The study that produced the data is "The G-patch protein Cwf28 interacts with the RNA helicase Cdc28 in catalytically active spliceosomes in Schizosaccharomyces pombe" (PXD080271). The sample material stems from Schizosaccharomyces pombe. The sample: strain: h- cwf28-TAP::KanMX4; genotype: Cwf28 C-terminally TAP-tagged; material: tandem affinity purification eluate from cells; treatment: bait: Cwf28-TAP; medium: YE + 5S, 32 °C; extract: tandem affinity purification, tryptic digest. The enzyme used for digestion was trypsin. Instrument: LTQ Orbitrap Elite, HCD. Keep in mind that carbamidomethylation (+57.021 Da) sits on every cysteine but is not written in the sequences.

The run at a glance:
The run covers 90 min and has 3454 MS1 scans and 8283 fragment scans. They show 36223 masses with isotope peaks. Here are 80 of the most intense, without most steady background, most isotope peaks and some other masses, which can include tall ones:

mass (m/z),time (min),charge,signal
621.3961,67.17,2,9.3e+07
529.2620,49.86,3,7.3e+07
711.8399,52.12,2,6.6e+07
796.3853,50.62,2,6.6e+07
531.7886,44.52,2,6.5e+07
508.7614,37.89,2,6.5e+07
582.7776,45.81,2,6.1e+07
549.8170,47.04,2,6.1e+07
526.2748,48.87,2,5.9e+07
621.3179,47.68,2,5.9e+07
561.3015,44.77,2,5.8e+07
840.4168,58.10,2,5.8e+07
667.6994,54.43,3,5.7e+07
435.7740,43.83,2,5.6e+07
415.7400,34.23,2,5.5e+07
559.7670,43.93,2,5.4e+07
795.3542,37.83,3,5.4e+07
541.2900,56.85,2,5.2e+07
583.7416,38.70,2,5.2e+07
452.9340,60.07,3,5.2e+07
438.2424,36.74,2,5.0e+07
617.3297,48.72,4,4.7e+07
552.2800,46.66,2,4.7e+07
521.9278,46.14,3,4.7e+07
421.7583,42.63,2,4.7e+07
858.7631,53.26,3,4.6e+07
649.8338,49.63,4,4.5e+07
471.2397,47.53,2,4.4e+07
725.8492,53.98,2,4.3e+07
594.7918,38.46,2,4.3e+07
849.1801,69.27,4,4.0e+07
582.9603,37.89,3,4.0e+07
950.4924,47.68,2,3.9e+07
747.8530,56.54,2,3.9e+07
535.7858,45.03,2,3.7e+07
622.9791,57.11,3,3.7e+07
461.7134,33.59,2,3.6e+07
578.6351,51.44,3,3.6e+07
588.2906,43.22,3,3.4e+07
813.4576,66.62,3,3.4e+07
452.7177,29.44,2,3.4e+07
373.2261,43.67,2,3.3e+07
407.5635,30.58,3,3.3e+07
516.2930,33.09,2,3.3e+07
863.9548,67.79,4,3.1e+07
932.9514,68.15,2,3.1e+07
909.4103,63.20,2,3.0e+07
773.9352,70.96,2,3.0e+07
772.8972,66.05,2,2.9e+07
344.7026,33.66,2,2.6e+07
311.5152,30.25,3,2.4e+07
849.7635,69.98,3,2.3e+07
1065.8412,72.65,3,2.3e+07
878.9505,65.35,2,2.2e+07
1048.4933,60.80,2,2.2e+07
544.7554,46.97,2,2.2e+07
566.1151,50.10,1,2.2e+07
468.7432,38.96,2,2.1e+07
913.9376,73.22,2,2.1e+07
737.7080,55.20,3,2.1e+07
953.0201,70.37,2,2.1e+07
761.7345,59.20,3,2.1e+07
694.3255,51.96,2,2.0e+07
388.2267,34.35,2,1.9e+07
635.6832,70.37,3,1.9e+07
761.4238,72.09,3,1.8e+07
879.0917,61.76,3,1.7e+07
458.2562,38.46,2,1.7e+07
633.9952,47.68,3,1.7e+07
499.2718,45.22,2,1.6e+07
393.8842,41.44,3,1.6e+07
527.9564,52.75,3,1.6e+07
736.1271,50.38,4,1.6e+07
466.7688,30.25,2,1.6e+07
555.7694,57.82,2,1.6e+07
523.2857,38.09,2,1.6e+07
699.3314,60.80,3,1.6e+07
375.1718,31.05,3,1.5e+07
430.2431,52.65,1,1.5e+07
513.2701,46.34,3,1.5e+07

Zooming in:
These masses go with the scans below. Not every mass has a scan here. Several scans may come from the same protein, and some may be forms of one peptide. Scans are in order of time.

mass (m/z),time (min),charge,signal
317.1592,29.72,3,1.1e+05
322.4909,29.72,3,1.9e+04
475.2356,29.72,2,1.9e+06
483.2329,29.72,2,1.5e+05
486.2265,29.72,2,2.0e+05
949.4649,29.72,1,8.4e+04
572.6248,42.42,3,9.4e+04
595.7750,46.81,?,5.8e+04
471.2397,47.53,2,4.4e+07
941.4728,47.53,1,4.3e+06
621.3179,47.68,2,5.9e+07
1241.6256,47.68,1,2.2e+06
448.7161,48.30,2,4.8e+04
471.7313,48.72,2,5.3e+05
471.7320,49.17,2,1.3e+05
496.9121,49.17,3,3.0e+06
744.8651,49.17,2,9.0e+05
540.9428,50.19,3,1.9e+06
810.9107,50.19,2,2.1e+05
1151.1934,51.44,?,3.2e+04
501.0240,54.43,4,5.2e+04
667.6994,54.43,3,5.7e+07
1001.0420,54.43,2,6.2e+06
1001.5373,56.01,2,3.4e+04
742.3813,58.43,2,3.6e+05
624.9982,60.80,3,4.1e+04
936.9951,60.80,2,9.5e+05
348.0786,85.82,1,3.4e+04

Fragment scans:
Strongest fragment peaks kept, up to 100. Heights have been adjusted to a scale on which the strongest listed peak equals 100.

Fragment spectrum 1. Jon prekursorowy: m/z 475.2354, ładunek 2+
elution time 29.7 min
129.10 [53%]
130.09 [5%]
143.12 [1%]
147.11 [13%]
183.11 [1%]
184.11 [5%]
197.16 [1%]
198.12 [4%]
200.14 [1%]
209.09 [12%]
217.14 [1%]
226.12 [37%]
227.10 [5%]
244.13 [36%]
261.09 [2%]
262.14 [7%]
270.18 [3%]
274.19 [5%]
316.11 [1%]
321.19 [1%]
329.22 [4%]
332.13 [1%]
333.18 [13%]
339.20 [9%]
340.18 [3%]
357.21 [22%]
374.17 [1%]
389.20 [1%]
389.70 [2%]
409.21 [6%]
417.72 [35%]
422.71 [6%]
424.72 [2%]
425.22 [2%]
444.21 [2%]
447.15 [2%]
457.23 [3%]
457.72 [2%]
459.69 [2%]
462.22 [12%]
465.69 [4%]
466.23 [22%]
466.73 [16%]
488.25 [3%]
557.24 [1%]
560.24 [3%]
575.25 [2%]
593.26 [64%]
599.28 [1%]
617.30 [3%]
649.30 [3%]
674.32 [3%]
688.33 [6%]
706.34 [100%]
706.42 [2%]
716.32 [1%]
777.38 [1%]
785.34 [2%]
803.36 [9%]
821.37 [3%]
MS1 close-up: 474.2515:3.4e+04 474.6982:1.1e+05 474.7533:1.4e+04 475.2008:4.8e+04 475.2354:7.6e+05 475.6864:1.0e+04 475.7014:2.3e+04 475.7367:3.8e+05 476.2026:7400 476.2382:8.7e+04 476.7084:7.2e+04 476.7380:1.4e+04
Top candidate: DKIMEADK, 0.99
Explained peaks: y1+ (147.11) | y2+ (262.14) | y3+ (333.18) | y4+ (462.22) | y5+ (593.26) | y6+ (706.34) | y7++ (417.72) | b2+ (244.13) | b3+ (357.21) | b4+ (488.25) | b5+ (617.30) | b6+ (688.33) | b7+ (803.36) | y1-H2O+ (129.10) | y1-NH3+ (130.09) | y4-H2O+ (444.21) | y5-H2O+ (575.25) | y7-NH3++ (409.21) | b2-H2O+ (226.12) | b2-NH3+ (227.10) | b3-H2O+ (339.20) | b3-NH3+ (340.18) | b5-H2O+ (599.28) | b7-H2O+ (785.34) | a3+ (329.22) | precursor-H2O++ (466.23) | precursor-NH3++ (466.73) | internal-ME (261.09) | internal-EAD (316.11) | internal-MEA (332.13) | internal-IME (374.17) | internal-MEAD (447.15)

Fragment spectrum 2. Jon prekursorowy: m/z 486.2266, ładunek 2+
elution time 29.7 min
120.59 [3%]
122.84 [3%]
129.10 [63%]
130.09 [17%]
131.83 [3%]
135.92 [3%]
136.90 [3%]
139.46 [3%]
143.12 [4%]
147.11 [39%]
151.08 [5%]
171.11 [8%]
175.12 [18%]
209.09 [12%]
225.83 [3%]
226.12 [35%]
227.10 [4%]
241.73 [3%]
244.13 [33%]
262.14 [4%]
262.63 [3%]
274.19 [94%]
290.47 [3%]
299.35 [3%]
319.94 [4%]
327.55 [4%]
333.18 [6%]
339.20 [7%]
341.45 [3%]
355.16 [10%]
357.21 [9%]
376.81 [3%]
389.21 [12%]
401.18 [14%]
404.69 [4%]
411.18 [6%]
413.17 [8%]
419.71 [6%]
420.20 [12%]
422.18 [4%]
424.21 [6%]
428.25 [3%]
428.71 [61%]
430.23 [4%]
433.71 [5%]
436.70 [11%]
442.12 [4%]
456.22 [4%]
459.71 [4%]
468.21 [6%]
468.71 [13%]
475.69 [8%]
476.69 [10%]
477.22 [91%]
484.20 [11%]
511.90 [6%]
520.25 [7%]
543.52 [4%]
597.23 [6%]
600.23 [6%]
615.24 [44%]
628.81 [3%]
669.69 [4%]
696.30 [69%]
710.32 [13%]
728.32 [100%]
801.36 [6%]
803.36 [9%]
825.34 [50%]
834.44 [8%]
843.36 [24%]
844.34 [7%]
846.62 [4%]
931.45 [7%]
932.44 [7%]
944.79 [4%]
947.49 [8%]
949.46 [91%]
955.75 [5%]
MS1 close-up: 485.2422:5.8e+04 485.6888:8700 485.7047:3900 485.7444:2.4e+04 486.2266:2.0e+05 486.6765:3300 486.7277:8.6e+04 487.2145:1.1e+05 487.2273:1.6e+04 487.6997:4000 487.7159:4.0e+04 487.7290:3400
Compared with scan 1, the neutral mass is about 21.98 Da heavier. Recurring here: scan 1's b2+, b3+, y1+, y2+ and y3+. Shifted by that mass: scan 1's b6+ to 710.32, b7+ to 825.34, y4+ to 484.20, y5+ to 615.24, y6+ to 728.32.
Top candidate: DKIMEADK and a sodium ion in place of a proton (+21.982 Da), position not fixed by the fragments, 0.90
Explained peaks: y1+ (147.11) | y2+ (262.14) | y3+ (333.18) | y4+ (484.20) | y5+ (615.24) | y6+ (728.32) | y7++ (428.71) | b2+ (244.13) | b3+ (357.21) | b6+ (710.32) | b7+ (825.34) | b7++ (413.17) | y1-H2O+ (129.10) | y1-NH3+ (130.09) | y5-H2O+ (597.23) | y7-H2O++ (419.71) | y7-NH3++ (420.20) | b2-H2O+ (226.12) | b2-NH3+ (227.10) | b3-H2O+ (339.20) | precursor-H2O++ (477.22)

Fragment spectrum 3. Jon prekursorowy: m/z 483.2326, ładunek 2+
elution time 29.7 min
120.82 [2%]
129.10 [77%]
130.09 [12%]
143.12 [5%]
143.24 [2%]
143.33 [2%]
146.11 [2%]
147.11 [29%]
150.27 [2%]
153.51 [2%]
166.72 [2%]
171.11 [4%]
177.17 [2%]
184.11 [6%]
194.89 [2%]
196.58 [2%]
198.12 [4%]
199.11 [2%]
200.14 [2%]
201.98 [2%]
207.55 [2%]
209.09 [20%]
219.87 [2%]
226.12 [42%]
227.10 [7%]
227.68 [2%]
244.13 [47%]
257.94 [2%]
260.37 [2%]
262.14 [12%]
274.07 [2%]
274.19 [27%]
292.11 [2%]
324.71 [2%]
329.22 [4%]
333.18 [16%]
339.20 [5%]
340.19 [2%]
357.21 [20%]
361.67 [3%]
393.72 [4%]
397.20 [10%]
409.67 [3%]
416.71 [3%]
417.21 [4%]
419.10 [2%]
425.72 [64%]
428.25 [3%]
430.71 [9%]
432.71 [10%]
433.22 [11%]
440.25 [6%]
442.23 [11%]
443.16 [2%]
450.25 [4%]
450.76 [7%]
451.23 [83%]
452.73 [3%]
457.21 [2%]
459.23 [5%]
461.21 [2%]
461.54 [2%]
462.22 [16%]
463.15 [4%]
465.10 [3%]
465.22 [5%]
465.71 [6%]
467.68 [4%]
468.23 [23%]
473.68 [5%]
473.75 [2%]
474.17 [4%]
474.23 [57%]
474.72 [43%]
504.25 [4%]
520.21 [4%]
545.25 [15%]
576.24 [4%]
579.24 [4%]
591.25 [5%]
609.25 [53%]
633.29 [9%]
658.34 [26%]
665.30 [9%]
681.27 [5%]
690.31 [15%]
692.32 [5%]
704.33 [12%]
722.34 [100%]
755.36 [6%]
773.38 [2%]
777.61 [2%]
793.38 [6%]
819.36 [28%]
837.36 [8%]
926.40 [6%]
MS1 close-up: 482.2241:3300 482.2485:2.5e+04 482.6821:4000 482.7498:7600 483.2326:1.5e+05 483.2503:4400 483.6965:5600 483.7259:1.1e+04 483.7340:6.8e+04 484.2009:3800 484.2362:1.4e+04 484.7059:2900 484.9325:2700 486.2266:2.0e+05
Relative to scan 1, the neutral mass is about 15.99 Da heavier. Shared peaks include that scan's b2+, b3+, y1+, y2+, y3+ and y4+. Moved by the same mass: that scan's b4+ to 504.25, b5+ to 633.29, b6+ to 704.33, b7+ to 819.36, y5+ to 609.25.
Top candidate: DKIM[Oxidation]EADK, 0.99
Explained peaks: y1+ (147.11) | y2+ (262.14) | y3+ (333.18) | y4+ (462.22) | y5+ (609.25) | y6+ (722.34) | y6++ (361.67) | y7++ (425.72) | b2+ (244.13) | b3+ (357.21) | b4+ (504.25) | b5+ (633.29) | b6+ (704.33) | b7+ (819.36) | y1-H2O+ (129.10) | y1-NH3+ (130.09) | y5-CH4SO+ (545.25) | y6-CH4SO+ (658.34) | y7-CH4SO++ (393.72) | y7-NH3++ (417.21) | b2-H2O+ (226.12) | b2-NH3+ (227.10) | b3-H2O+ (339.20) | b3-NH3+ (340.19) | b4-CH4SO+ (440.25) | b7-CH4SO+ (755.36) | a3+ (329.22) | precursor-CH4SO++ (451.23) | precursor-H2O++ (474.23) | precursor-NH3++ (474.72) | internal-M[Oxidation]EAD (463.15)

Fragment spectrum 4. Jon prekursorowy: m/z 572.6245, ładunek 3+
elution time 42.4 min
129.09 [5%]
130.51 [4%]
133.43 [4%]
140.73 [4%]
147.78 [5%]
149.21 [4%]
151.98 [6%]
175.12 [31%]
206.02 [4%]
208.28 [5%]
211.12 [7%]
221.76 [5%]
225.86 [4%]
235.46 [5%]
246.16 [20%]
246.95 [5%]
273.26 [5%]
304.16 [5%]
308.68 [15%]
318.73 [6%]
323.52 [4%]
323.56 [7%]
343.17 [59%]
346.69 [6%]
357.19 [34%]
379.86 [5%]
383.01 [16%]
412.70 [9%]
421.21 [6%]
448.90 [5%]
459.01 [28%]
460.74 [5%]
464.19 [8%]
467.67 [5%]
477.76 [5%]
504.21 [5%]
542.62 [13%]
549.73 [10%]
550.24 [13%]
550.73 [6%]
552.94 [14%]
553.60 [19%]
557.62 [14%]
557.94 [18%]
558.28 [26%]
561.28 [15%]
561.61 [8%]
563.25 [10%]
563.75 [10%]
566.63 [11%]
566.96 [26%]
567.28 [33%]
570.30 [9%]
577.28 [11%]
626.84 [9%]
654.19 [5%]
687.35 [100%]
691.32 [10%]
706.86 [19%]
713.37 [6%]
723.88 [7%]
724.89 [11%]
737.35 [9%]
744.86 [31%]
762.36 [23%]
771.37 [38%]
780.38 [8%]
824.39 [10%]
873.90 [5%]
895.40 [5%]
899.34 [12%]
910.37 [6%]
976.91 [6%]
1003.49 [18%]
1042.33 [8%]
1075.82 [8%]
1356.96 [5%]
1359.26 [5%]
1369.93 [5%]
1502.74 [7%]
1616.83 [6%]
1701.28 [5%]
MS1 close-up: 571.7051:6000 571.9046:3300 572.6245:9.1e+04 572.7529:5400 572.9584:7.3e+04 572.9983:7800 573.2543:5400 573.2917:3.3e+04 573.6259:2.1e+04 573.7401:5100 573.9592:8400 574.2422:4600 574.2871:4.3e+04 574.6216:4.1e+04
Top candidate: ARDVRDQLANLCER, 0.99
Explained peaks: y1+ (175.12) | y2+ (304.16) | y3+ (464.19) | y4+ (577.28) | y5+ (691.32) | y6+ (762.36) | y8+ (1003.49) | y11++ (687.35) | y12++ (744.86) | b3+ (343.17) | b6+ (713.37) | b6++ (357.19) | b7++ (421.21) | b8++ (477.76) | b10++ (570.30) | b11++ (626.84) | b12++ (706.86) | b13++ (771.37) | b2-NH3+ (211.12) | b7-NH3+ (824.39) | b7-NH3++ (412.70) | precursor-H2O+++ (566.63) | precursor-NH3+++ (566.96)

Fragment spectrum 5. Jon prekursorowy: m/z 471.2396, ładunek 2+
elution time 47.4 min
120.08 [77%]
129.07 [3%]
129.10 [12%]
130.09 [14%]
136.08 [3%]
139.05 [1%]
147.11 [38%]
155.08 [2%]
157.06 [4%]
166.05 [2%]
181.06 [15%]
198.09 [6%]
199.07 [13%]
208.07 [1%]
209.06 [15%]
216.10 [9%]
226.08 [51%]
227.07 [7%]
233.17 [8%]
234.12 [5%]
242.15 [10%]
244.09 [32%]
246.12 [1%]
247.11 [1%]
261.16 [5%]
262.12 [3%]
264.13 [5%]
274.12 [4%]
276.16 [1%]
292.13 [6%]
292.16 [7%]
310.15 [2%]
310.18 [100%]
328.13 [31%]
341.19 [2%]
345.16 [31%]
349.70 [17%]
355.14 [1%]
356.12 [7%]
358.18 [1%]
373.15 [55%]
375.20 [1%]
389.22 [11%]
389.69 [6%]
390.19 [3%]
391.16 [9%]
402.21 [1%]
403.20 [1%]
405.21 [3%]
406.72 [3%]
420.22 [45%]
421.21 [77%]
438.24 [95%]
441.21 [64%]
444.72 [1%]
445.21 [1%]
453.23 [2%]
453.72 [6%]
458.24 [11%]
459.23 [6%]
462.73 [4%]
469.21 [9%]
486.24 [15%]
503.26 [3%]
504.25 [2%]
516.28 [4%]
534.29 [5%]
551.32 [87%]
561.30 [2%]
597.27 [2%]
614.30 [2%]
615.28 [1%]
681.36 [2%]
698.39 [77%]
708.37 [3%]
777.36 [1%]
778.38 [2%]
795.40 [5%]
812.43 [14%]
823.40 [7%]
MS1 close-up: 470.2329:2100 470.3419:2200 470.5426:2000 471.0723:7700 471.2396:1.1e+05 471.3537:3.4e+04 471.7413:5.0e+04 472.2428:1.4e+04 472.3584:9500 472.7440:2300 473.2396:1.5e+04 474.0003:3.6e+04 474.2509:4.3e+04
Top candidate: ENFLQYK, 0.99
Explained peaks: y1+ (147.11) | y2+ (310.18) | y3+ (438.24) | y4+ (551.32) | y4++ (276.16) | y5+ (698.39) | y5++ (349.70) | y6+ (812.43) | y6++ (406.72) | b2+ (244.09) | b3+ (391.16) | b4+ (504.25) | y1-H2O+ (129.10) | y1-NH3+ (130.09) | y2-H2O+ (292.16) | y3-H2O+ (420.22) | y3-NH3+ (421.21) | y4-NH3+ (534.29) | y5-NH3+ (681.36) | y5-NH3++ (341.19) | y6-NH3+ (795.40) | b2-H2O+ (226.08) | b2-NH3+ (227.07) | b3-H2O+ (373.15) | b4-H2O+ (486.24) | b5-H2O+ (614.30) | b6-H2O+ (777.36) | a2+ (216.10) | precursor-NH3++ (462.73) | internal-FL-CO (233.17) | internal-NF-CO (234.12) | internal-LQ (242.15) | internal-FL (261.16) | internal-NF (262.12) | internal-NFL (375.20) | internal-FLQ (389.22) | internal-LQY (405.21) | internal-NFLQ (503.26) | Imm-F (120.08) | Imm-Y (136.08)

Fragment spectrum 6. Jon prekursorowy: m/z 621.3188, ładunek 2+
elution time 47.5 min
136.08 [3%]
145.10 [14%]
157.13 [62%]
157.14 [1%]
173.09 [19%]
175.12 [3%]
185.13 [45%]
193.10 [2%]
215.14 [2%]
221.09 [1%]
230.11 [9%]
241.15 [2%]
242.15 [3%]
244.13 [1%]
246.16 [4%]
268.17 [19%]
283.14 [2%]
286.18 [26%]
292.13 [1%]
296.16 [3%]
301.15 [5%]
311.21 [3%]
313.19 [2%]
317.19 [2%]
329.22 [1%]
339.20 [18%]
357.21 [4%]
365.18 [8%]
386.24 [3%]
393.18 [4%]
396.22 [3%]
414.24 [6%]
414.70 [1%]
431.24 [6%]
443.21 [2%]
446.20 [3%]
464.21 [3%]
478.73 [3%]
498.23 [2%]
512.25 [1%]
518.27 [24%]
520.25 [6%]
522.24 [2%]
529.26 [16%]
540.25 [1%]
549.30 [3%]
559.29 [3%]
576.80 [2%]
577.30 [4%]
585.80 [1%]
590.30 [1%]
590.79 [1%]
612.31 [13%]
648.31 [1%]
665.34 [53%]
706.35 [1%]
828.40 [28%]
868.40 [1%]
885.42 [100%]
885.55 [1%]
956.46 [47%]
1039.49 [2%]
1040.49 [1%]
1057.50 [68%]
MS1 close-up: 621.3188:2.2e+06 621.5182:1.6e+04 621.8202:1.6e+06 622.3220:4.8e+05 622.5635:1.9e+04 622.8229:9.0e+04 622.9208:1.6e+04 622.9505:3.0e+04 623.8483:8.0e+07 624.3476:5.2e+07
Top candidate: AITAGYFSNAAR, 0.99
Explained peaks: y1+ (175.12) | y2+ (246.16) | y3+ (317.19) | y4+ (431.24) | y5+ (518.27) | y6+ (665.34) | y7+ (828.40) | y7++ (414.70) | y8+ (885.42) | y8++ (443.21) | y9+ (956.46) | y9++ (478.73) | y10+ (1057.50) | y10++ (529.26) | y11++ (585.80) | b2+ (185.13) | b3+ (286.18) | b4+ (357.21) | b5+ (414.24) | b6+ (577.30) | y6-NH3+ (648.31) | y8-NH3+ (868.40) | y10-H2O+ (1039.49) | y10-NH3+ (1040.49) | y10-H2O++ (520.25) | y11-H2O++ (576.80) | b3-H2O+ (268.17) | b4-H2O+ (339.20) | b5-H2O+ (396.22) | b6-H2O+ (559.29) | b7-H2O+ (706.35) | a2+ (157.13) | a4+ (329.22) | a5+ (386.24) | a6+ (549.30) | precursor-H2O++ (612.31) | internal-TA-CO (145.10) | internal-TA (173.09) | internal-GY-CO (193.10) | internal-IT (215.14) | internal-GY (221.09) | internal-TAG (230.11) | internal-AGY (292.13) | internal-TAGY (393.18) | Imm-Y (136.08)

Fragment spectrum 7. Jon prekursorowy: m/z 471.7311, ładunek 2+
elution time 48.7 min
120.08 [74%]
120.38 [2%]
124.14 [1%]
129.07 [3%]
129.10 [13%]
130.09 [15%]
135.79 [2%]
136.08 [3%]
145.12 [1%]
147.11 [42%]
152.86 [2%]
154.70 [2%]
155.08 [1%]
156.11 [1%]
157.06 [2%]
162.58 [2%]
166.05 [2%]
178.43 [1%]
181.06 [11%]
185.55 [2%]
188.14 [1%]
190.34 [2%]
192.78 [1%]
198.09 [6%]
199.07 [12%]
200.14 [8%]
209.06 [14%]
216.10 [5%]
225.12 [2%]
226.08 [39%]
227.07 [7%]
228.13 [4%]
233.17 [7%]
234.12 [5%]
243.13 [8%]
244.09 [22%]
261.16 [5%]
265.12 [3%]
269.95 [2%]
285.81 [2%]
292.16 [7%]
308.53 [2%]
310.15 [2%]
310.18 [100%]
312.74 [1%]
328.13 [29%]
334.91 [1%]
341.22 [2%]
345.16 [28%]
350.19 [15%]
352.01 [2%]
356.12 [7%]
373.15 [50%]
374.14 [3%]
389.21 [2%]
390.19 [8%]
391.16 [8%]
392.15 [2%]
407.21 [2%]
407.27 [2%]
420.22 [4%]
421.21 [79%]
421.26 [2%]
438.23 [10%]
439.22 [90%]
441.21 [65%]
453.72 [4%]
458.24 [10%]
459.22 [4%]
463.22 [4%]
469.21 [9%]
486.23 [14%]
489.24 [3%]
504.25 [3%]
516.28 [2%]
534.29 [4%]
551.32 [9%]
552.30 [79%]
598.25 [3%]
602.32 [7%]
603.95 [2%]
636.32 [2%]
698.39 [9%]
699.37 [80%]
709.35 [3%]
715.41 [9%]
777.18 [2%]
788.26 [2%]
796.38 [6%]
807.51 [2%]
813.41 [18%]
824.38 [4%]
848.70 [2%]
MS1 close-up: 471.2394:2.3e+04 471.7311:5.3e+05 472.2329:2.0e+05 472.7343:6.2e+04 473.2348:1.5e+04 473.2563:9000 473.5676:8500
Relative to scan 5, the neutral mass is about 0.98 Da heavier. Recurring here: scan 5's b2+, b3+, y1+ and y2+. Moved by the same mass, divided by the ion's charge: that scan's y3+ to 439.22, y4+ to 552.30, y5+ to 699.37, y5++ to 350.19, y6+ to 813.41.
Top candidate: ENFLQ[Deamidated]YK, 0.99
Explained peaks: y1+ (147.11) | y2+ (310.18) | y3+ (439.22) | y4+ (552.30) | y5+ (699.37) | y5++ (350.19) | y6+ (813.41) | y6++ (407.21) | b2+ (244.09) | b3+ (391.16) | y1-H2O+ (129.10) | y1-NH3+ (130.09) | y2-H2O+ (292.16) | y3-H2O+ (421.21) | y4-H2O+ (534.29) | y6-NH3+ (796.38) | b2-H2O+ (226.08) | b2-NH3+ (227.07) | b3-H2O+ (373.15) | b4-H2O+ (486.23) | a2+ (216.10) | precursor-NH3++ (463.22) | internal-FL-CO (233.17) | internal-LQ[Deamidated] (243.13) | internal-FL (261.16) | Imm-F (120.08) | Imm-Y (136.08)

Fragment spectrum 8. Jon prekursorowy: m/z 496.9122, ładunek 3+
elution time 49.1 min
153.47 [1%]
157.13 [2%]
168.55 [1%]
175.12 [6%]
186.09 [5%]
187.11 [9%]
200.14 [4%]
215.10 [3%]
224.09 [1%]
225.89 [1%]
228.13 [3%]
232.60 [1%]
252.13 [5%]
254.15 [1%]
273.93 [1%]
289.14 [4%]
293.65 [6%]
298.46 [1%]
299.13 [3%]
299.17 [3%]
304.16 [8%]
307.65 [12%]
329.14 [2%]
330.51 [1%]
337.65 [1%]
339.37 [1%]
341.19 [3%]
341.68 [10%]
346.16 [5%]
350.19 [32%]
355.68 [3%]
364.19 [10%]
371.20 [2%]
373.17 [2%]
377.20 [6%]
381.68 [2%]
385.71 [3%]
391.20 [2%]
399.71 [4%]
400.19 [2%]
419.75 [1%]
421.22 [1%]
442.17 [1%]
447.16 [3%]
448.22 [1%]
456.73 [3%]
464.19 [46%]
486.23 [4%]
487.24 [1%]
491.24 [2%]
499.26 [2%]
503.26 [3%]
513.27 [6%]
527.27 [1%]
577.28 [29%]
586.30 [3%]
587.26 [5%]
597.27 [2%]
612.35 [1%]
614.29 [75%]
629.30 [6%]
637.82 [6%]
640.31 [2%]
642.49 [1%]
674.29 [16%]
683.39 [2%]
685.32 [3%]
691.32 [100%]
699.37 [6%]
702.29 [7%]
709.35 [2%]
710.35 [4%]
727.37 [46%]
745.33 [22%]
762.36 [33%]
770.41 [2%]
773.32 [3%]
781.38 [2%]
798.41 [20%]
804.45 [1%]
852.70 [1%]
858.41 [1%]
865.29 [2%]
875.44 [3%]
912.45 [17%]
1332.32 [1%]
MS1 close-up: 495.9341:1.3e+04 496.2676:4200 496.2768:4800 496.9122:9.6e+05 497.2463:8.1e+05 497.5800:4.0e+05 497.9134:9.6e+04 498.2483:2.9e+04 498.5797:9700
Compared with scan 4, this peptide measures about 227.14 Da lighter. Shared peaks include that scan's y1+, y2+, y3+, y4+, y5+ and y6+. Shifted by that mass, divided by the ion's charge: scan 4's b6+ to 486.23 (b4+ here), b7++ to 307.65 (b5++ here), b8++ to 364.19 (b6++ here), b10++ to 456.73 (b8++ here), b11++ to 513.27 (b9++ here).
Top candidate: DVRDQLANLCER, 0.99
Explained peaks: y1+ (175.12) | y2+ (304.16) | y3+ (464.19) | y3++ (232.60) | y4+ (577.28) | y4++ (289.14) | y5+ (691.32) | y5++ (346.16) | y6+ (762.36) | y6++ (381.68) | y7+ (875.44) | y10++ (637.82) | b2+ (215.10) | b3+ (371.20) | b4+ (486.23) | b5+ (614.29) | b5++ (307.65) | b6+ (727.37) | b6++ (364.19) | b7+ (798.41) | b7++ (399.71) | b8+ (912.45) | b8++ (456.73) | b9++ (513.27) | y3-NH3+ (447.16) | y3-NH3++ (224.09) | y5-NH3+ (674.29) | y5-NH3++ (337.65) | y6-NH3+ (745.33) | y6-NH3++ (373.17) | y7-NH3+ (858.41) | y10-NH3++ (629.30) | b5-NH3+ (597.27) | b5-NH3++ (299.13) | b6-NH3+ (710.35) | b6-NH3++ (355.68) | b7-NH3+ (781.38) | b7-NH3++ (391.20) | b8-NH3++ (448.22) | a2+ (187.11) | a5+ (586.30) | a7+ (770.41) | precursor-NH3+++ (491.24) | internal-AN (186.09) | internal-NL-CO (200.14) | internal-NL (228.13) | internal-LAN (299.17) | internal-RDQ (400.19) | internal-VRDQ (499.26)

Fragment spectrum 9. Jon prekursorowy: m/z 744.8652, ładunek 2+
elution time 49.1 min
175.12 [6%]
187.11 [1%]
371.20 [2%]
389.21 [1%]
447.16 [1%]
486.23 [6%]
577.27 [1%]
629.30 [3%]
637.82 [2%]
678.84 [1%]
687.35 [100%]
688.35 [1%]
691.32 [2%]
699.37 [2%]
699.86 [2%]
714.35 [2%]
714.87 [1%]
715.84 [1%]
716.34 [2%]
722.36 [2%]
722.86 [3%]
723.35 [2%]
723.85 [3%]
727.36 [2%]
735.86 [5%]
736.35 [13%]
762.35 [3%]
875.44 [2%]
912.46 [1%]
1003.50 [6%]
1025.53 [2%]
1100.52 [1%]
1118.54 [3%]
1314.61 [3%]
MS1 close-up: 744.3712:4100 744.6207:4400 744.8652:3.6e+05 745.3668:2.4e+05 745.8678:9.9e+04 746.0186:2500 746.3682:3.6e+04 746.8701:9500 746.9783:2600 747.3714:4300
The same neutral mass as scan 8, in a different charge state and at about the same time. Recurring here: scan 8's b4+, b8+, y1+, y4+, y5+, y6+, y7+ and y10++.
Top candidate: DVRDQLANLCER, 0.99
Explained peaks: y1+ (175.12) | y4+ (577.27) | y5+ (691.32) | y6+ (762.35) | y7+ (875.44) | y8+ (1003.50) | y10++ (637.82) | y11++ (687.35) | b3+ (371.20) | b4+ (486.23) | b8+ (912.46) | b9+ (1025.53) | b11+ (1314.61) | y3-NH3+ (447.16) | y9-H2O+ (1100.52) | y10-NH3++ (629.30) | y11-NH3++ (678.84) | a2+ (187.11) | precursor-H2O++ (735.86) | precursor-NH3++ (736.35)

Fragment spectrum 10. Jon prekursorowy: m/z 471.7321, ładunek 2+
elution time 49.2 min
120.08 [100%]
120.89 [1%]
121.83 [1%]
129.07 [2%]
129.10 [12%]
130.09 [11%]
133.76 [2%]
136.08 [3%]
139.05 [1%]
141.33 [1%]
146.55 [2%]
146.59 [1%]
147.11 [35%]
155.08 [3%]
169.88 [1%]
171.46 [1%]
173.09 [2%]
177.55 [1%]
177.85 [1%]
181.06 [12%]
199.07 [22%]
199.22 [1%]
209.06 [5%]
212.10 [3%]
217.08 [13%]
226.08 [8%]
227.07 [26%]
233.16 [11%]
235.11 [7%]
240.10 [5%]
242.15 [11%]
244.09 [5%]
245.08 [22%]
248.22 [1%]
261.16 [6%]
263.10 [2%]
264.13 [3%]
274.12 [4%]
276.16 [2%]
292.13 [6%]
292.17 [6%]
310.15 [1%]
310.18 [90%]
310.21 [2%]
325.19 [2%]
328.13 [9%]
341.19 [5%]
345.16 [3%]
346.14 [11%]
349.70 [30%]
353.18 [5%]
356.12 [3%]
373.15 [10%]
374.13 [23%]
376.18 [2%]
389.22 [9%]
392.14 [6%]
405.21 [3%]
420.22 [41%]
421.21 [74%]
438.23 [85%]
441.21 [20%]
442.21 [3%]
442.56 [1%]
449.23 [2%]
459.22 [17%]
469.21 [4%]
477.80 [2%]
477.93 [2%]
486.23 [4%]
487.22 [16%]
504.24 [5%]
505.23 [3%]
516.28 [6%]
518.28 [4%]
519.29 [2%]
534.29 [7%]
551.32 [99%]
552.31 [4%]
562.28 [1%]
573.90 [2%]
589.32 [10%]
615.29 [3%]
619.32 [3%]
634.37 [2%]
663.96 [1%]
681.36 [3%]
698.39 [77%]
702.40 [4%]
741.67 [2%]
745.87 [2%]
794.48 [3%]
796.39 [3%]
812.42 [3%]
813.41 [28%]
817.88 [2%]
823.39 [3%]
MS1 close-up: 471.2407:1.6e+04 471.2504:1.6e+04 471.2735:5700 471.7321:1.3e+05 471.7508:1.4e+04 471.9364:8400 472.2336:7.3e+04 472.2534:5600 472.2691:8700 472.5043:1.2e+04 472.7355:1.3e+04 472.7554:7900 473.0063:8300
Same precursor as scan 7 and at about the same time. A modification may sit on another residue here, which would move the fragments between the two sites. Shared peaks include that scan's y1+, y2+ and y6+.
Top candidate: EN[Deamidated]FLQYK, 0.99
Explained peaks: y1+ (147.11) | y2+ (310.18) | y3+ (438.23) | y4+ (551.32) | y5+ (698.39) | y5++ (349.70) | y6+ (813.41) | b2+ (245.08) | b3+ (392.14) | b4+ (505.23) | y1-H2O+ (129.10) | y1-NH3+ (130.09) | y2-H2O+ (292.17) | y3-H2O+ (420.22) | y3-NH3+ (421.21) | y4-NH3+ (534.29) | y5-NH3+ (681.36) | y5-NH3++ (341.19) | y6-NH3+ (796.39) | b2-H2O+ (227.07) | b3-H2O+ (374.13) | b4-H2O+ (487.22) | a2+ (217.08) | internal-FL-CO (233.16) | internal-N[Deamidated]F-CO (235.11) | internal-LQ (242.15) | internal-FL (261.16) | internal-N[Deamidated]F (263.10) | internal-QY-CO (264.13) | internal-QY (292.13) | internal-N[Deamidated]FL (376.18) | internal-FLQ (389.22) | internal-LQY (405.21) | internal-N[Deamidated]FLQ (504.24) | Imm-F (120.08) | Imm-Y (136.08)

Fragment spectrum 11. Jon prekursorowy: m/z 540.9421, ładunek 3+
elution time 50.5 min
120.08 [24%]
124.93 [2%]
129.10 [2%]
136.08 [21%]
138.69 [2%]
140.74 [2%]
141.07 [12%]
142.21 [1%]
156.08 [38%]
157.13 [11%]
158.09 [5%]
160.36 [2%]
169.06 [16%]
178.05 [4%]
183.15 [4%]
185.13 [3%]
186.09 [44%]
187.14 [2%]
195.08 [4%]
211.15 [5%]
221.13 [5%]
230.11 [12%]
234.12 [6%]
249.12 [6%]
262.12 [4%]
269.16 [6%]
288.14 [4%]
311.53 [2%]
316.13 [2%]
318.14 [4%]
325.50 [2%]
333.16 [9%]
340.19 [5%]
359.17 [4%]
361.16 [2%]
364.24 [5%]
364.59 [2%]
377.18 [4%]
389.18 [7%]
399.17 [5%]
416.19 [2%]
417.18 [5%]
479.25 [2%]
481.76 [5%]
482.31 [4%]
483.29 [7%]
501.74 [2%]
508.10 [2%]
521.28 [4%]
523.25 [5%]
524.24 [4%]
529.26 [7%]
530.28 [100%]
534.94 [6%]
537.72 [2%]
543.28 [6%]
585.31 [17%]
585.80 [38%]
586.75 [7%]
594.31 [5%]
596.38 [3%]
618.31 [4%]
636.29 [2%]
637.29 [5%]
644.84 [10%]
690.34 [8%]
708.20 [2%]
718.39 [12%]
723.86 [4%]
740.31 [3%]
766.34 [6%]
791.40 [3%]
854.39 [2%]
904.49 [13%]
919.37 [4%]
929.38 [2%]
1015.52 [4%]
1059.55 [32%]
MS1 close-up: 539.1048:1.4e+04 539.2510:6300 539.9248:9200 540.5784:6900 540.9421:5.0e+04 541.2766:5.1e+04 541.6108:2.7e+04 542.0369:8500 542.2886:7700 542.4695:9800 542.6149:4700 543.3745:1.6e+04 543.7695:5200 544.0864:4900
Top candidate: ANFTQPGGDHLTLLH, 0.99
Explained peaks: y1+ (156.08) | y2+ (269.16) | y4+ (483.29) | y5+ (596.38) | y9++ (481.76) | y10+ (1059.55) | y10++ (530.28) | y11++ (594.31) | y12++ (644.84) | y13+++ (479.25) | b2+ (186.09) | b3+ (333.16) | y3-H2O+ (364.24) | y10-H2O++ (521.28) | y11-H2O++ (585.31) | y11-NH3++ (585.80) | b2-NH3+ (169.06) | b3-NH3+ (316.13) | b4-H2O+ (416.19) | b4-NH3+ (417.18) | a2+ (158.09) | precursor-H2O+++ (534.94) | internal-FT-CO (221.13) | internal-TQ (230.11) | internal-NF-CO (234.12) | internal-FT (249.12) | internal-NF (262.12) | internal-FTQ-H2O (359.17) | internal-FTQ (377.18) | Imm-F (120.08)

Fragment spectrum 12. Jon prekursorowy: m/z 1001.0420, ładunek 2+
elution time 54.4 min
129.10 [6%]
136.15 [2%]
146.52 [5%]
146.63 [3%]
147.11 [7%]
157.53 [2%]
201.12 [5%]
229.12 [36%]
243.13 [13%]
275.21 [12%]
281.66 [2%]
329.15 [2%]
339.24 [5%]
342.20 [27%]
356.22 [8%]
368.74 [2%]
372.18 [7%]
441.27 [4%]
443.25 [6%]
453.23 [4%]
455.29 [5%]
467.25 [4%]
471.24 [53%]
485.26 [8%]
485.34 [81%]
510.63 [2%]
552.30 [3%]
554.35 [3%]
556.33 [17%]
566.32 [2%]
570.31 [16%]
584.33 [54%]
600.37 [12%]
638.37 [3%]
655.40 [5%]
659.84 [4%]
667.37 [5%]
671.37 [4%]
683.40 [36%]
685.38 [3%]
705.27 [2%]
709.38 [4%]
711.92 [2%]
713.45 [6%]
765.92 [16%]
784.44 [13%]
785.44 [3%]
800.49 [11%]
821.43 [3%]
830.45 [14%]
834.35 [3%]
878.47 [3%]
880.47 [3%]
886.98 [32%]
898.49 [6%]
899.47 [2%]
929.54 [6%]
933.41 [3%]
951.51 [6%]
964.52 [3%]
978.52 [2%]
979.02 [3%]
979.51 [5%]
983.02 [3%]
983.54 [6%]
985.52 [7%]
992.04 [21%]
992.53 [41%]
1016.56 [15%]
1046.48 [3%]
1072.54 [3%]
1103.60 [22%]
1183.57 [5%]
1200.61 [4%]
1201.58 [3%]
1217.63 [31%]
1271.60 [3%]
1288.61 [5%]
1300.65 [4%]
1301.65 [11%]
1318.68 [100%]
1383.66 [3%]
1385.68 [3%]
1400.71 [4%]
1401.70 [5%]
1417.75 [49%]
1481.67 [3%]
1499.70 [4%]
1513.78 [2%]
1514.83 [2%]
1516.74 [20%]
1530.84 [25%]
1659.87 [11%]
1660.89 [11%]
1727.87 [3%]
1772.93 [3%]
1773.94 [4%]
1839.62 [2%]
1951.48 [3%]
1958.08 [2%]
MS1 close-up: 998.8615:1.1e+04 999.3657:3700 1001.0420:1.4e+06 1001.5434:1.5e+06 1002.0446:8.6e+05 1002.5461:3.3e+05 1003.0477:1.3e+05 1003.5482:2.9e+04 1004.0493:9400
Top candidate: VEIELVTNSSESLDPIKK, 0.99
Explained peaks: y1+ (147.11) | y2+ (275.21) | y4+ (485.34) | y5+ (600.37) | y6+ (713.45) | y7+ (800.49) | y8+ (929.54) | y9+ (1016.56) | y10+ (1103.60) | y10++ (552.30) | y11+ (1217.63) | y12+ (1318.68) | y12++ (659.84) | y13+ (1417.75) | y13++ (709.38) | y14+ (1530.84) | y14++ (765.92) | y15+ (1659.87) | y15++ (830.45) | y16++ (886.98) | y17++ (951.51) | b2+ (229.12) | b3+ (342.20) | b4+ (471.24) | b5+ (584.33) | b6+ (683.40) | b7+ (784.44) | b8+ (898.49) | b9+ (985.52) | b10+ (1072.54) | b12+ (1288.61) | b13+ (1401.70) | b14+ (1516.74) | y1-H2O+ (129.10) | y11-NH3+ (1200.61) | y12-NH3+ (1301.65) | y13-NH3+ (1400.71) | y15-H2O++ (821.43) | y16-NH3++ (878.47) | b4-H2O+ (453.23) | b5-H2O+ (566.32) | b8-H2O+ (880.47) | b11-H2O+ (1183.57) | b12-NH3+ (1271.60) | b14-NH3+ (1499.70) | a2+ (201.12) | a4+ (443.25) | a5+ (556.33) | a6+ (655.40) | precursor-H2O++ (992.04) | precursor-NH3++ (992.53) | internal-EI (243.13) | internal-PIK (339.24) | internal-IEL (356.22) | internal-EIE (372.18) | internal-IELV (455.29) | internal-EIEL (485.26)

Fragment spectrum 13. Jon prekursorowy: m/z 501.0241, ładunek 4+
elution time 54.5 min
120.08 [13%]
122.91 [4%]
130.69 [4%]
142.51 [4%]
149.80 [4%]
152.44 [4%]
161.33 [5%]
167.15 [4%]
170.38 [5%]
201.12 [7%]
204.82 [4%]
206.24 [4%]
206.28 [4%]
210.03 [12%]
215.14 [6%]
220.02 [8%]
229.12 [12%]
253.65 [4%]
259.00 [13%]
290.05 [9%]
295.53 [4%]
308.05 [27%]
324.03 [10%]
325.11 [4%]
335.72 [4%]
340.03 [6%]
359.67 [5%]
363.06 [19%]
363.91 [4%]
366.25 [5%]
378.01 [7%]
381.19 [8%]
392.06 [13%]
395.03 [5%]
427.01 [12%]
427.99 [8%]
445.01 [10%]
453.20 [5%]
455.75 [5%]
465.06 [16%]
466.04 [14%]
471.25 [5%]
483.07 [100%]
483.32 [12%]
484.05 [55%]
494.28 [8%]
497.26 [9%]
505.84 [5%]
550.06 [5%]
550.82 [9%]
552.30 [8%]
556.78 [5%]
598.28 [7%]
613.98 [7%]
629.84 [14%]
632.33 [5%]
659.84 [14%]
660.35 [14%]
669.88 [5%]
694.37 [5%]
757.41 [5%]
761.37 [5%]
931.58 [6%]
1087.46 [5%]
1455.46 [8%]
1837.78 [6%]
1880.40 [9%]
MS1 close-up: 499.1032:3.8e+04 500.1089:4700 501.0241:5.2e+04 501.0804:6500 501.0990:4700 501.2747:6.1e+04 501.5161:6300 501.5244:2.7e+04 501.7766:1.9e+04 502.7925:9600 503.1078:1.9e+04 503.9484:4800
Same neutral mass as scan 12, at another charge and at about the same time. Shared peaks include scan 12's b2+, b4+, y10++ and y12++.
Top candidate: VEIELVTNSSESLDPIKK, 0.60
Explained peaks: y10++ (552.30) | y12++ (659.84) | b2+ (229.12) | b4+ (471.25) | y14-NH3++ (757.41) | a2+ (201.12) | y12++ M+1 (660.35)

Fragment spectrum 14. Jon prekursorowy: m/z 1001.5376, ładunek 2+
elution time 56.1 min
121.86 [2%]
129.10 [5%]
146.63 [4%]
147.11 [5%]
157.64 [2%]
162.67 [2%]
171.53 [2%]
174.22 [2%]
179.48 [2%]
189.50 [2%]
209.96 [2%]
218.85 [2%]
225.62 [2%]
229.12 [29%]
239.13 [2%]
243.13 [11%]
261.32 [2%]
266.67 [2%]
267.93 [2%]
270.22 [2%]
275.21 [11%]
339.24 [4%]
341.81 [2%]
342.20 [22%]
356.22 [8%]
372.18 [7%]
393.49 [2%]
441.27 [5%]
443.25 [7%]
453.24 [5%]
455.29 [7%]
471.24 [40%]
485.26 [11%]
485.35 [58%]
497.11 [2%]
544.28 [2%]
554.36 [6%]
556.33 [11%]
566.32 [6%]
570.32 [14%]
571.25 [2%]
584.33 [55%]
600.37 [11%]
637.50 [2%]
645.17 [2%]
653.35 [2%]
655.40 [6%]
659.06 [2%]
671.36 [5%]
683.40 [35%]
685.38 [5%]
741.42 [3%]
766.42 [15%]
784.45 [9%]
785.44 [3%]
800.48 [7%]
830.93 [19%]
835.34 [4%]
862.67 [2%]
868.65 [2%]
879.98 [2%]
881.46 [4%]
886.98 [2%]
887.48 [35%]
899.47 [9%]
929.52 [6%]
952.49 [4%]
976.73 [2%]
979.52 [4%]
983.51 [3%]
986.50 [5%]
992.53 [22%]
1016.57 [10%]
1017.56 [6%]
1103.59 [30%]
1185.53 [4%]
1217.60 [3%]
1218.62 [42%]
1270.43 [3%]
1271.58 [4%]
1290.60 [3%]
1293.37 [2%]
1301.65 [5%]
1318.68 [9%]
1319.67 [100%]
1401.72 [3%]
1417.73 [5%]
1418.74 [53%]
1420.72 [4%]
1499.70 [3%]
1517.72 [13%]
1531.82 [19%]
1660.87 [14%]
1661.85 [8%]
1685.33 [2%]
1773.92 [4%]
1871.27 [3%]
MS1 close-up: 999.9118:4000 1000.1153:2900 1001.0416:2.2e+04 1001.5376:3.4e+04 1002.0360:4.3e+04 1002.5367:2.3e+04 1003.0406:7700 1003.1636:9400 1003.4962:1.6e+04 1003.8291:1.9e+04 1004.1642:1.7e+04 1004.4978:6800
Against scan 12, this peptide measures about 0.99 Da heavier. The peaks in common include that scan's b7+, y1+, y2+, y4+, y5+, y7+, y9+ and y10+. Moved by the same mass: scan 12's b8+ to 899.47, b9+ to 986.50, b14+ to 1517.72, y11+ to 1218.62, y12+ to 1319.67.
Top candidate: VEIELVTN[Deamidated]SSESLDPIKK, 0.99
Explained peaks: y1+ (147.11) | y2+ (275.21) | y4+ (485.35) | y5+ (600.37) | y7+ (800.48) | y8+ (929.52) | y9+ (1016.57) | y10+ (1103.59) | y11+ (1218.62) | y12+ (1319.67) | y13+ (1418.74) | y14+ (1531.82) | y14++ (766.42) | y15+ (1660.87) | y15++ (830.93) | y16+ (1773.92) | y16++ (887.48) | b2+ (229.12) | b3+ (342.20) | b4+ (471.24) | b5+ (584.33) | b6+ (683.40) | b7+ (784.45) | b8+ (899.47) | b9+ (986.50) | b14+ (1517.72) | y1-H2O+ (129.10) | y12-H2O+ (1301.65) | y13-NH3+ (1401.72) | b4-H2O+ (453.24) | b5-H2O+ (566.32) | b8-H2O+ (881.46) | b11-NH3+ (1185.53) | b12-H2O+ (1271.58) | b14-H2O+ (1499.70) | a4+ (443.25) | a5+ (556.33) | a6+ (655.40) | precursor-H2O++ (992.53) | internal-EI (243.13) | internal-PIK (339.24) | internal-IEL (356.22) | internal-EIE (372.18) | internal-IELV (455.29) | internal-EIEL (485.26)

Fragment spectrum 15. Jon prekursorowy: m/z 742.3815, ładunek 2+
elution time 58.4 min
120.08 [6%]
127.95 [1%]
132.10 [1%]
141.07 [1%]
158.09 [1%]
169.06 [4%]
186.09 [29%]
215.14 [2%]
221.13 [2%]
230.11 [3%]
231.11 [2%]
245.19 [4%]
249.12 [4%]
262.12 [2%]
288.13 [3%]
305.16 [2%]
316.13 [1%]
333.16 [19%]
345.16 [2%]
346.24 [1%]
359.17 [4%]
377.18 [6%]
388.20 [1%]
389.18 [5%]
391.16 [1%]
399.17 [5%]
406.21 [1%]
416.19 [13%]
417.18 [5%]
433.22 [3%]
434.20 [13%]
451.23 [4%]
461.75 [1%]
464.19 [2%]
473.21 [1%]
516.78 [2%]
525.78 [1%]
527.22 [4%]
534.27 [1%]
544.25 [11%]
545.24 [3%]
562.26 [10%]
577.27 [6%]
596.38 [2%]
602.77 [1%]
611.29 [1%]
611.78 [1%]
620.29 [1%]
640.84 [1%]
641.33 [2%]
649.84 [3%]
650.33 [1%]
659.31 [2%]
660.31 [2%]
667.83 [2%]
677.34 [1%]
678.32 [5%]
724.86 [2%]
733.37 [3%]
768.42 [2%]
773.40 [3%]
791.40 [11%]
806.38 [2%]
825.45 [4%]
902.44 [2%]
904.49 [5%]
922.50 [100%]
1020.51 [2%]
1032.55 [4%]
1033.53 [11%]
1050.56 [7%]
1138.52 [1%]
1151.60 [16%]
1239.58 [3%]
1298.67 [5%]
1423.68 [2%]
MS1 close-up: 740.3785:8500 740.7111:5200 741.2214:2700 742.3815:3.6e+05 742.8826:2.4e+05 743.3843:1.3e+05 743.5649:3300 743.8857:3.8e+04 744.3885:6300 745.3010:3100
Against scan 11, this peptide measures about 137.06 Da lighter. Recurring here: scan 11's b2+ and b3+. Shifted by that mass, divided by the ion's charge: scan 11's y4+ to 346.24 (y3+ here), y10+ to 922.50 (y9+ here), y10++ to 461.75 (y9++ here), y11++ to 525.78 (y10++ here).
Top candidate: ANFTQPGGDHLTLL, 0.99
Explained peaks: y1+ (132.10) | y2+ (245.19) | y3+ (346.24) | y5+ (596.38) | y7+ (768.42) | y8+ (825.45) | y9+ (922.50) | y9++ (461.75) | y10+ (1050.56) | y10++ (525.78) | y11+ (1151.60) | y12+ (1298.67) | y12++ (649.84) | b2+ (186.09) | b3+ (333.16) | b4+ (434.20) | b5+ (562.26) | b6+ (659.31) | b11+ (1138.52) | b12+ (1239.58) | b12++ (620.29) | y9-H2O+ (904.49) | y10-H2O+ (1032.55) | y10-NH3+ (1033.53) | y10-H2O++ (516.78) | y12-H2O++ (640.84) | y12-NH3++ (641.33) | b2-NH3+ (169.06) | b3-NH3+ (316.13) | b4-H2O+ (416.19) | b4-NH3+ (417.18) | b5-H2O+ (544.25) | b5-NH3+ (545.24) | b12-NH3++ (611.78) | b13-H2O++ (667.83) | a2+ (158.09) | a3+ (305.16) | a4+ (406.21) | a5+ (534.27) | precursor-H2O++ (733.37) | internal-LT (215.14) | internal-FT-CO (221.13) | internal-TQ (230.11) | internal-FT-H2O (231.11) | internal-FT (249.12) | internal-NF (262.12) | internal-FTQ-H2O (359.17) | internal-FTQ (377.18) | internal-PGGDH (464.19) | internal-PGGDHL (577.27) | Imm-F (120.08)

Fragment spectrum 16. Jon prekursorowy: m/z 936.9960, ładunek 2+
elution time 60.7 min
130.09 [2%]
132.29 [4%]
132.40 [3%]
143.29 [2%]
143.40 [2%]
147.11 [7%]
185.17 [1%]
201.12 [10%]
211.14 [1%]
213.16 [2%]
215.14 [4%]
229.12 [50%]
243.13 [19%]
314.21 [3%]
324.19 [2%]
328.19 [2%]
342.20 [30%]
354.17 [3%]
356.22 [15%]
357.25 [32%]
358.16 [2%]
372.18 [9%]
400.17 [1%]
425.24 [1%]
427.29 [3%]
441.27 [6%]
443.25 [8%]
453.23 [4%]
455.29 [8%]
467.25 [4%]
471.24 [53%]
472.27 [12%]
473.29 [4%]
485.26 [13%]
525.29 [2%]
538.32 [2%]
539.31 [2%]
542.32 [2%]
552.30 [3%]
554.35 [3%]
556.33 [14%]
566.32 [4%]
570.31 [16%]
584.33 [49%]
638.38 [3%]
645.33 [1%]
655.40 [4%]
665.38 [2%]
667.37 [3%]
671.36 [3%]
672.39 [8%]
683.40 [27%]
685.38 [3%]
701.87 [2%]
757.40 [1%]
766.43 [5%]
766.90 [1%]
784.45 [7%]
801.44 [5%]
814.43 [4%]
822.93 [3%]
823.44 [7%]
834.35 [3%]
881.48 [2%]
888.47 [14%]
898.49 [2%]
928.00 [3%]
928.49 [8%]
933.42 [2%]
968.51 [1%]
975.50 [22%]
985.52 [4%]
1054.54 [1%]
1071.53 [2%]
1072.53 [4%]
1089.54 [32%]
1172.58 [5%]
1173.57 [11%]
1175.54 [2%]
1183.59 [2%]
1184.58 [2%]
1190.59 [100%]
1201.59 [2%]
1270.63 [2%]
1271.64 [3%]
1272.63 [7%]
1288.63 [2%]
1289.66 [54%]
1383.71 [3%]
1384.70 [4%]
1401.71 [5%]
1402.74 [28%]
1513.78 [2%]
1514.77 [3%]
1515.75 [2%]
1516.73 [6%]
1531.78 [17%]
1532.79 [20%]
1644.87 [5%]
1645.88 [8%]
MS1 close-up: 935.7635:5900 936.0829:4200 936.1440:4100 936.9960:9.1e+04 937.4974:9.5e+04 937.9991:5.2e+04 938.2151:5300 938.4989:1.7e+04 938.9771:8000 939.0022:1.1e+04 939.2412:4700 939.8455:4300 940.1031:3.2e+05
Compared with scan 12, this peptide measures about 128.09 Da lighter. The peaks in common include scan 12's b6+, b7+, b8+, b9+, b12+, b13+, b14+ and y1+. Shifted by that mass: that scan's y4+ to 357.25 (y3+ here), y7+ to 672.39 (y6+ here), y8+ to 801.44 (y7+ here), y9+ to 888.47 (y8+ here), y10+ to 975.50 (y9+ here).
Top candidate: VEIELVTNSSESLDPIK, 0.99
Explained peaks: y1+ (147.11) | y3+ (357.25) | y6+ (672.39) | y7+ (801.44) | y8+ (888.47) | y9+ (975.50) | y10+ (1089.54) | y11+ (1190.59) | y12+ (1289.66) | y12++ (645.33) | y13+ (1402.74) | y13++ (701.87) | y14+ (1531.78) | y15+ (1644.87) | y15++ (822.93) | b2+ (229.12) | b3+ (342.20) | b4+ (471.24) | b5+ (584.33) | b6+ (683.40) | b7+ (784.45) | b8+ (898.49) | b9+ (985.52) | b11+ (1201.59) | b12+ (1288.63) | b13+ (1401.71) | b14+ (1516.73) | y1-NH3+ (130.09) | y10-H2O+ (1071.53) | y11-H2O+ (1172.58) | y11-NH3+ (1173.57) | y12-H2O+ (1271.64) | y12-NH3+ (1272.63) | y14-H2O+ (1513.78) | y14-NH3+ (1514.77) | y15-NH3++ (814.43) | b3-H2O+ (324.19) | b4-H2O+ (453.23) | b5-H2O+ (566.32) | b6-H2O+ (665.38) | b7-H2O+ (766.43) | b10-H2O+ (1054.54) | b11-H2O+ (1183.59) | b11-NH3+ (1184.58) | a2+ (201.12) | a3+ (314.21) | a4+ (443.25) | a5+ (556.33) | a6+ (655.40) | precursor-H2O++ (928.00) | internal-LV-CO (185.17) | internal-PI (211.14) | internal-LV (213.16) | internal-EI-CO (215.14) | internal-EI (243.13) | internal-EIE-H2O (354.17) | internal-IEL (356.22) | internal-EIE (372.18) | internal-IELV (455.29) | internal-EIEL (485.26) | y14+ M+1 (1532.79) | y15+ M+1 (1645.88)

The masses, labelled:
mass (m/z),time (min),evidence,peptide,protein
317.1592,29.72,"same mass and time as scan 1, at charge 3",DKIMEADK,cdc28
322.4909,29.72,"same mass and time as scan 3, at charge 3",DKIM[Oxidation]EADK,cdc28
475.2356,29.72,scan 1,DKIMEADK,cdc28
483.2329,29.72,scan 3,DKIM[Oxidation]EADK,cdc28
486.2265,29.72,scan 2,DKIMEADK + a sodium ion in place of a proton (+21.982 Da) (site open),cdc28
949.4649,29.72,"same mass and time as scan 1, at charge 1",DKIMEADK,cdc28
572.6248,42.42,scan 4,ARDVRDQLANLCER,cdc28
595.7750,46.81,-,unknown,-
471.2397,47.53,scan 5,ENFLQYK,cdc28
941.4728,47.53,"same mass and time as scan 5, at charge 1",ENFLQYK,cdc28
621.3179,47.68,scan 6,AITAGYFSNAAR,cdc28
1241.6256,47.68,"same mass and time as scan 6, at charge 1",AITAGYFSNAAR,cdc28
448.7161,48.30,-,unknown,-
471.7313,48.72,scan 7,ENFLQ[Deamidated]YK,cdc28
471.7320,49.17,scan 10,EN[Deamidated]FLQYK,cdc28
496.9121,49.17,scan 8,DVRDQLANLCER,cdc28
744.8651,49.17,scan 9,DVRDQLANLCER,cdc28
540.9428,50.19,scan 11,ANFTQPGGDHLTLLH,cdc28
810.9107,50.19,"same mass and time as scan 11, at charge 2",ANFTQPGGDHLTLLH,cdc28
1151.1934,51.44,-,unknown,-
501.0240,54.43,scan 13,VEIELVTNSSESLDPIKK (uncertain),"cdc28, if the peptide is right"
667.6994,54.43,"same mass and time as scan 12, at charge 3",VEIELVTNSSESLDPIKK,cdc28
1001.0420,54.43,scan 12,VEIELVTNSSESLDPIKK,cdc28
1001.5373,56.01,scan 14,VEIELVTN[Deamidated]SSESLDPIKK,cdc28
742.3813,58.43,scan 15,ANFTQPGGDHLTLL,cdc28
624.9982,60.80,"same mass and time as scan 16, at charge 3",VEIELVTNSSESLDPIK,cdc28
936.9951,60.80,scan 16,VEIELVTNSSESLDPIK,cdc28
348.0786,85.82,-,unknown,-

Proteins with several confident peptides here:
- Scans 1, 2, 3, 4, 5, 6, 7, 8, 9, 10, 11, 12, 14, 15 and 16: 9 peptides of Pre-mRNA-splicing factor ATP-dependent RNA helicase-like protein cdc28 (cdc28, Q10752). These scans cover residues 878-885, 888-902, 919-925 and 930-973 of its 1055 residues. Scan 13 may belong here too.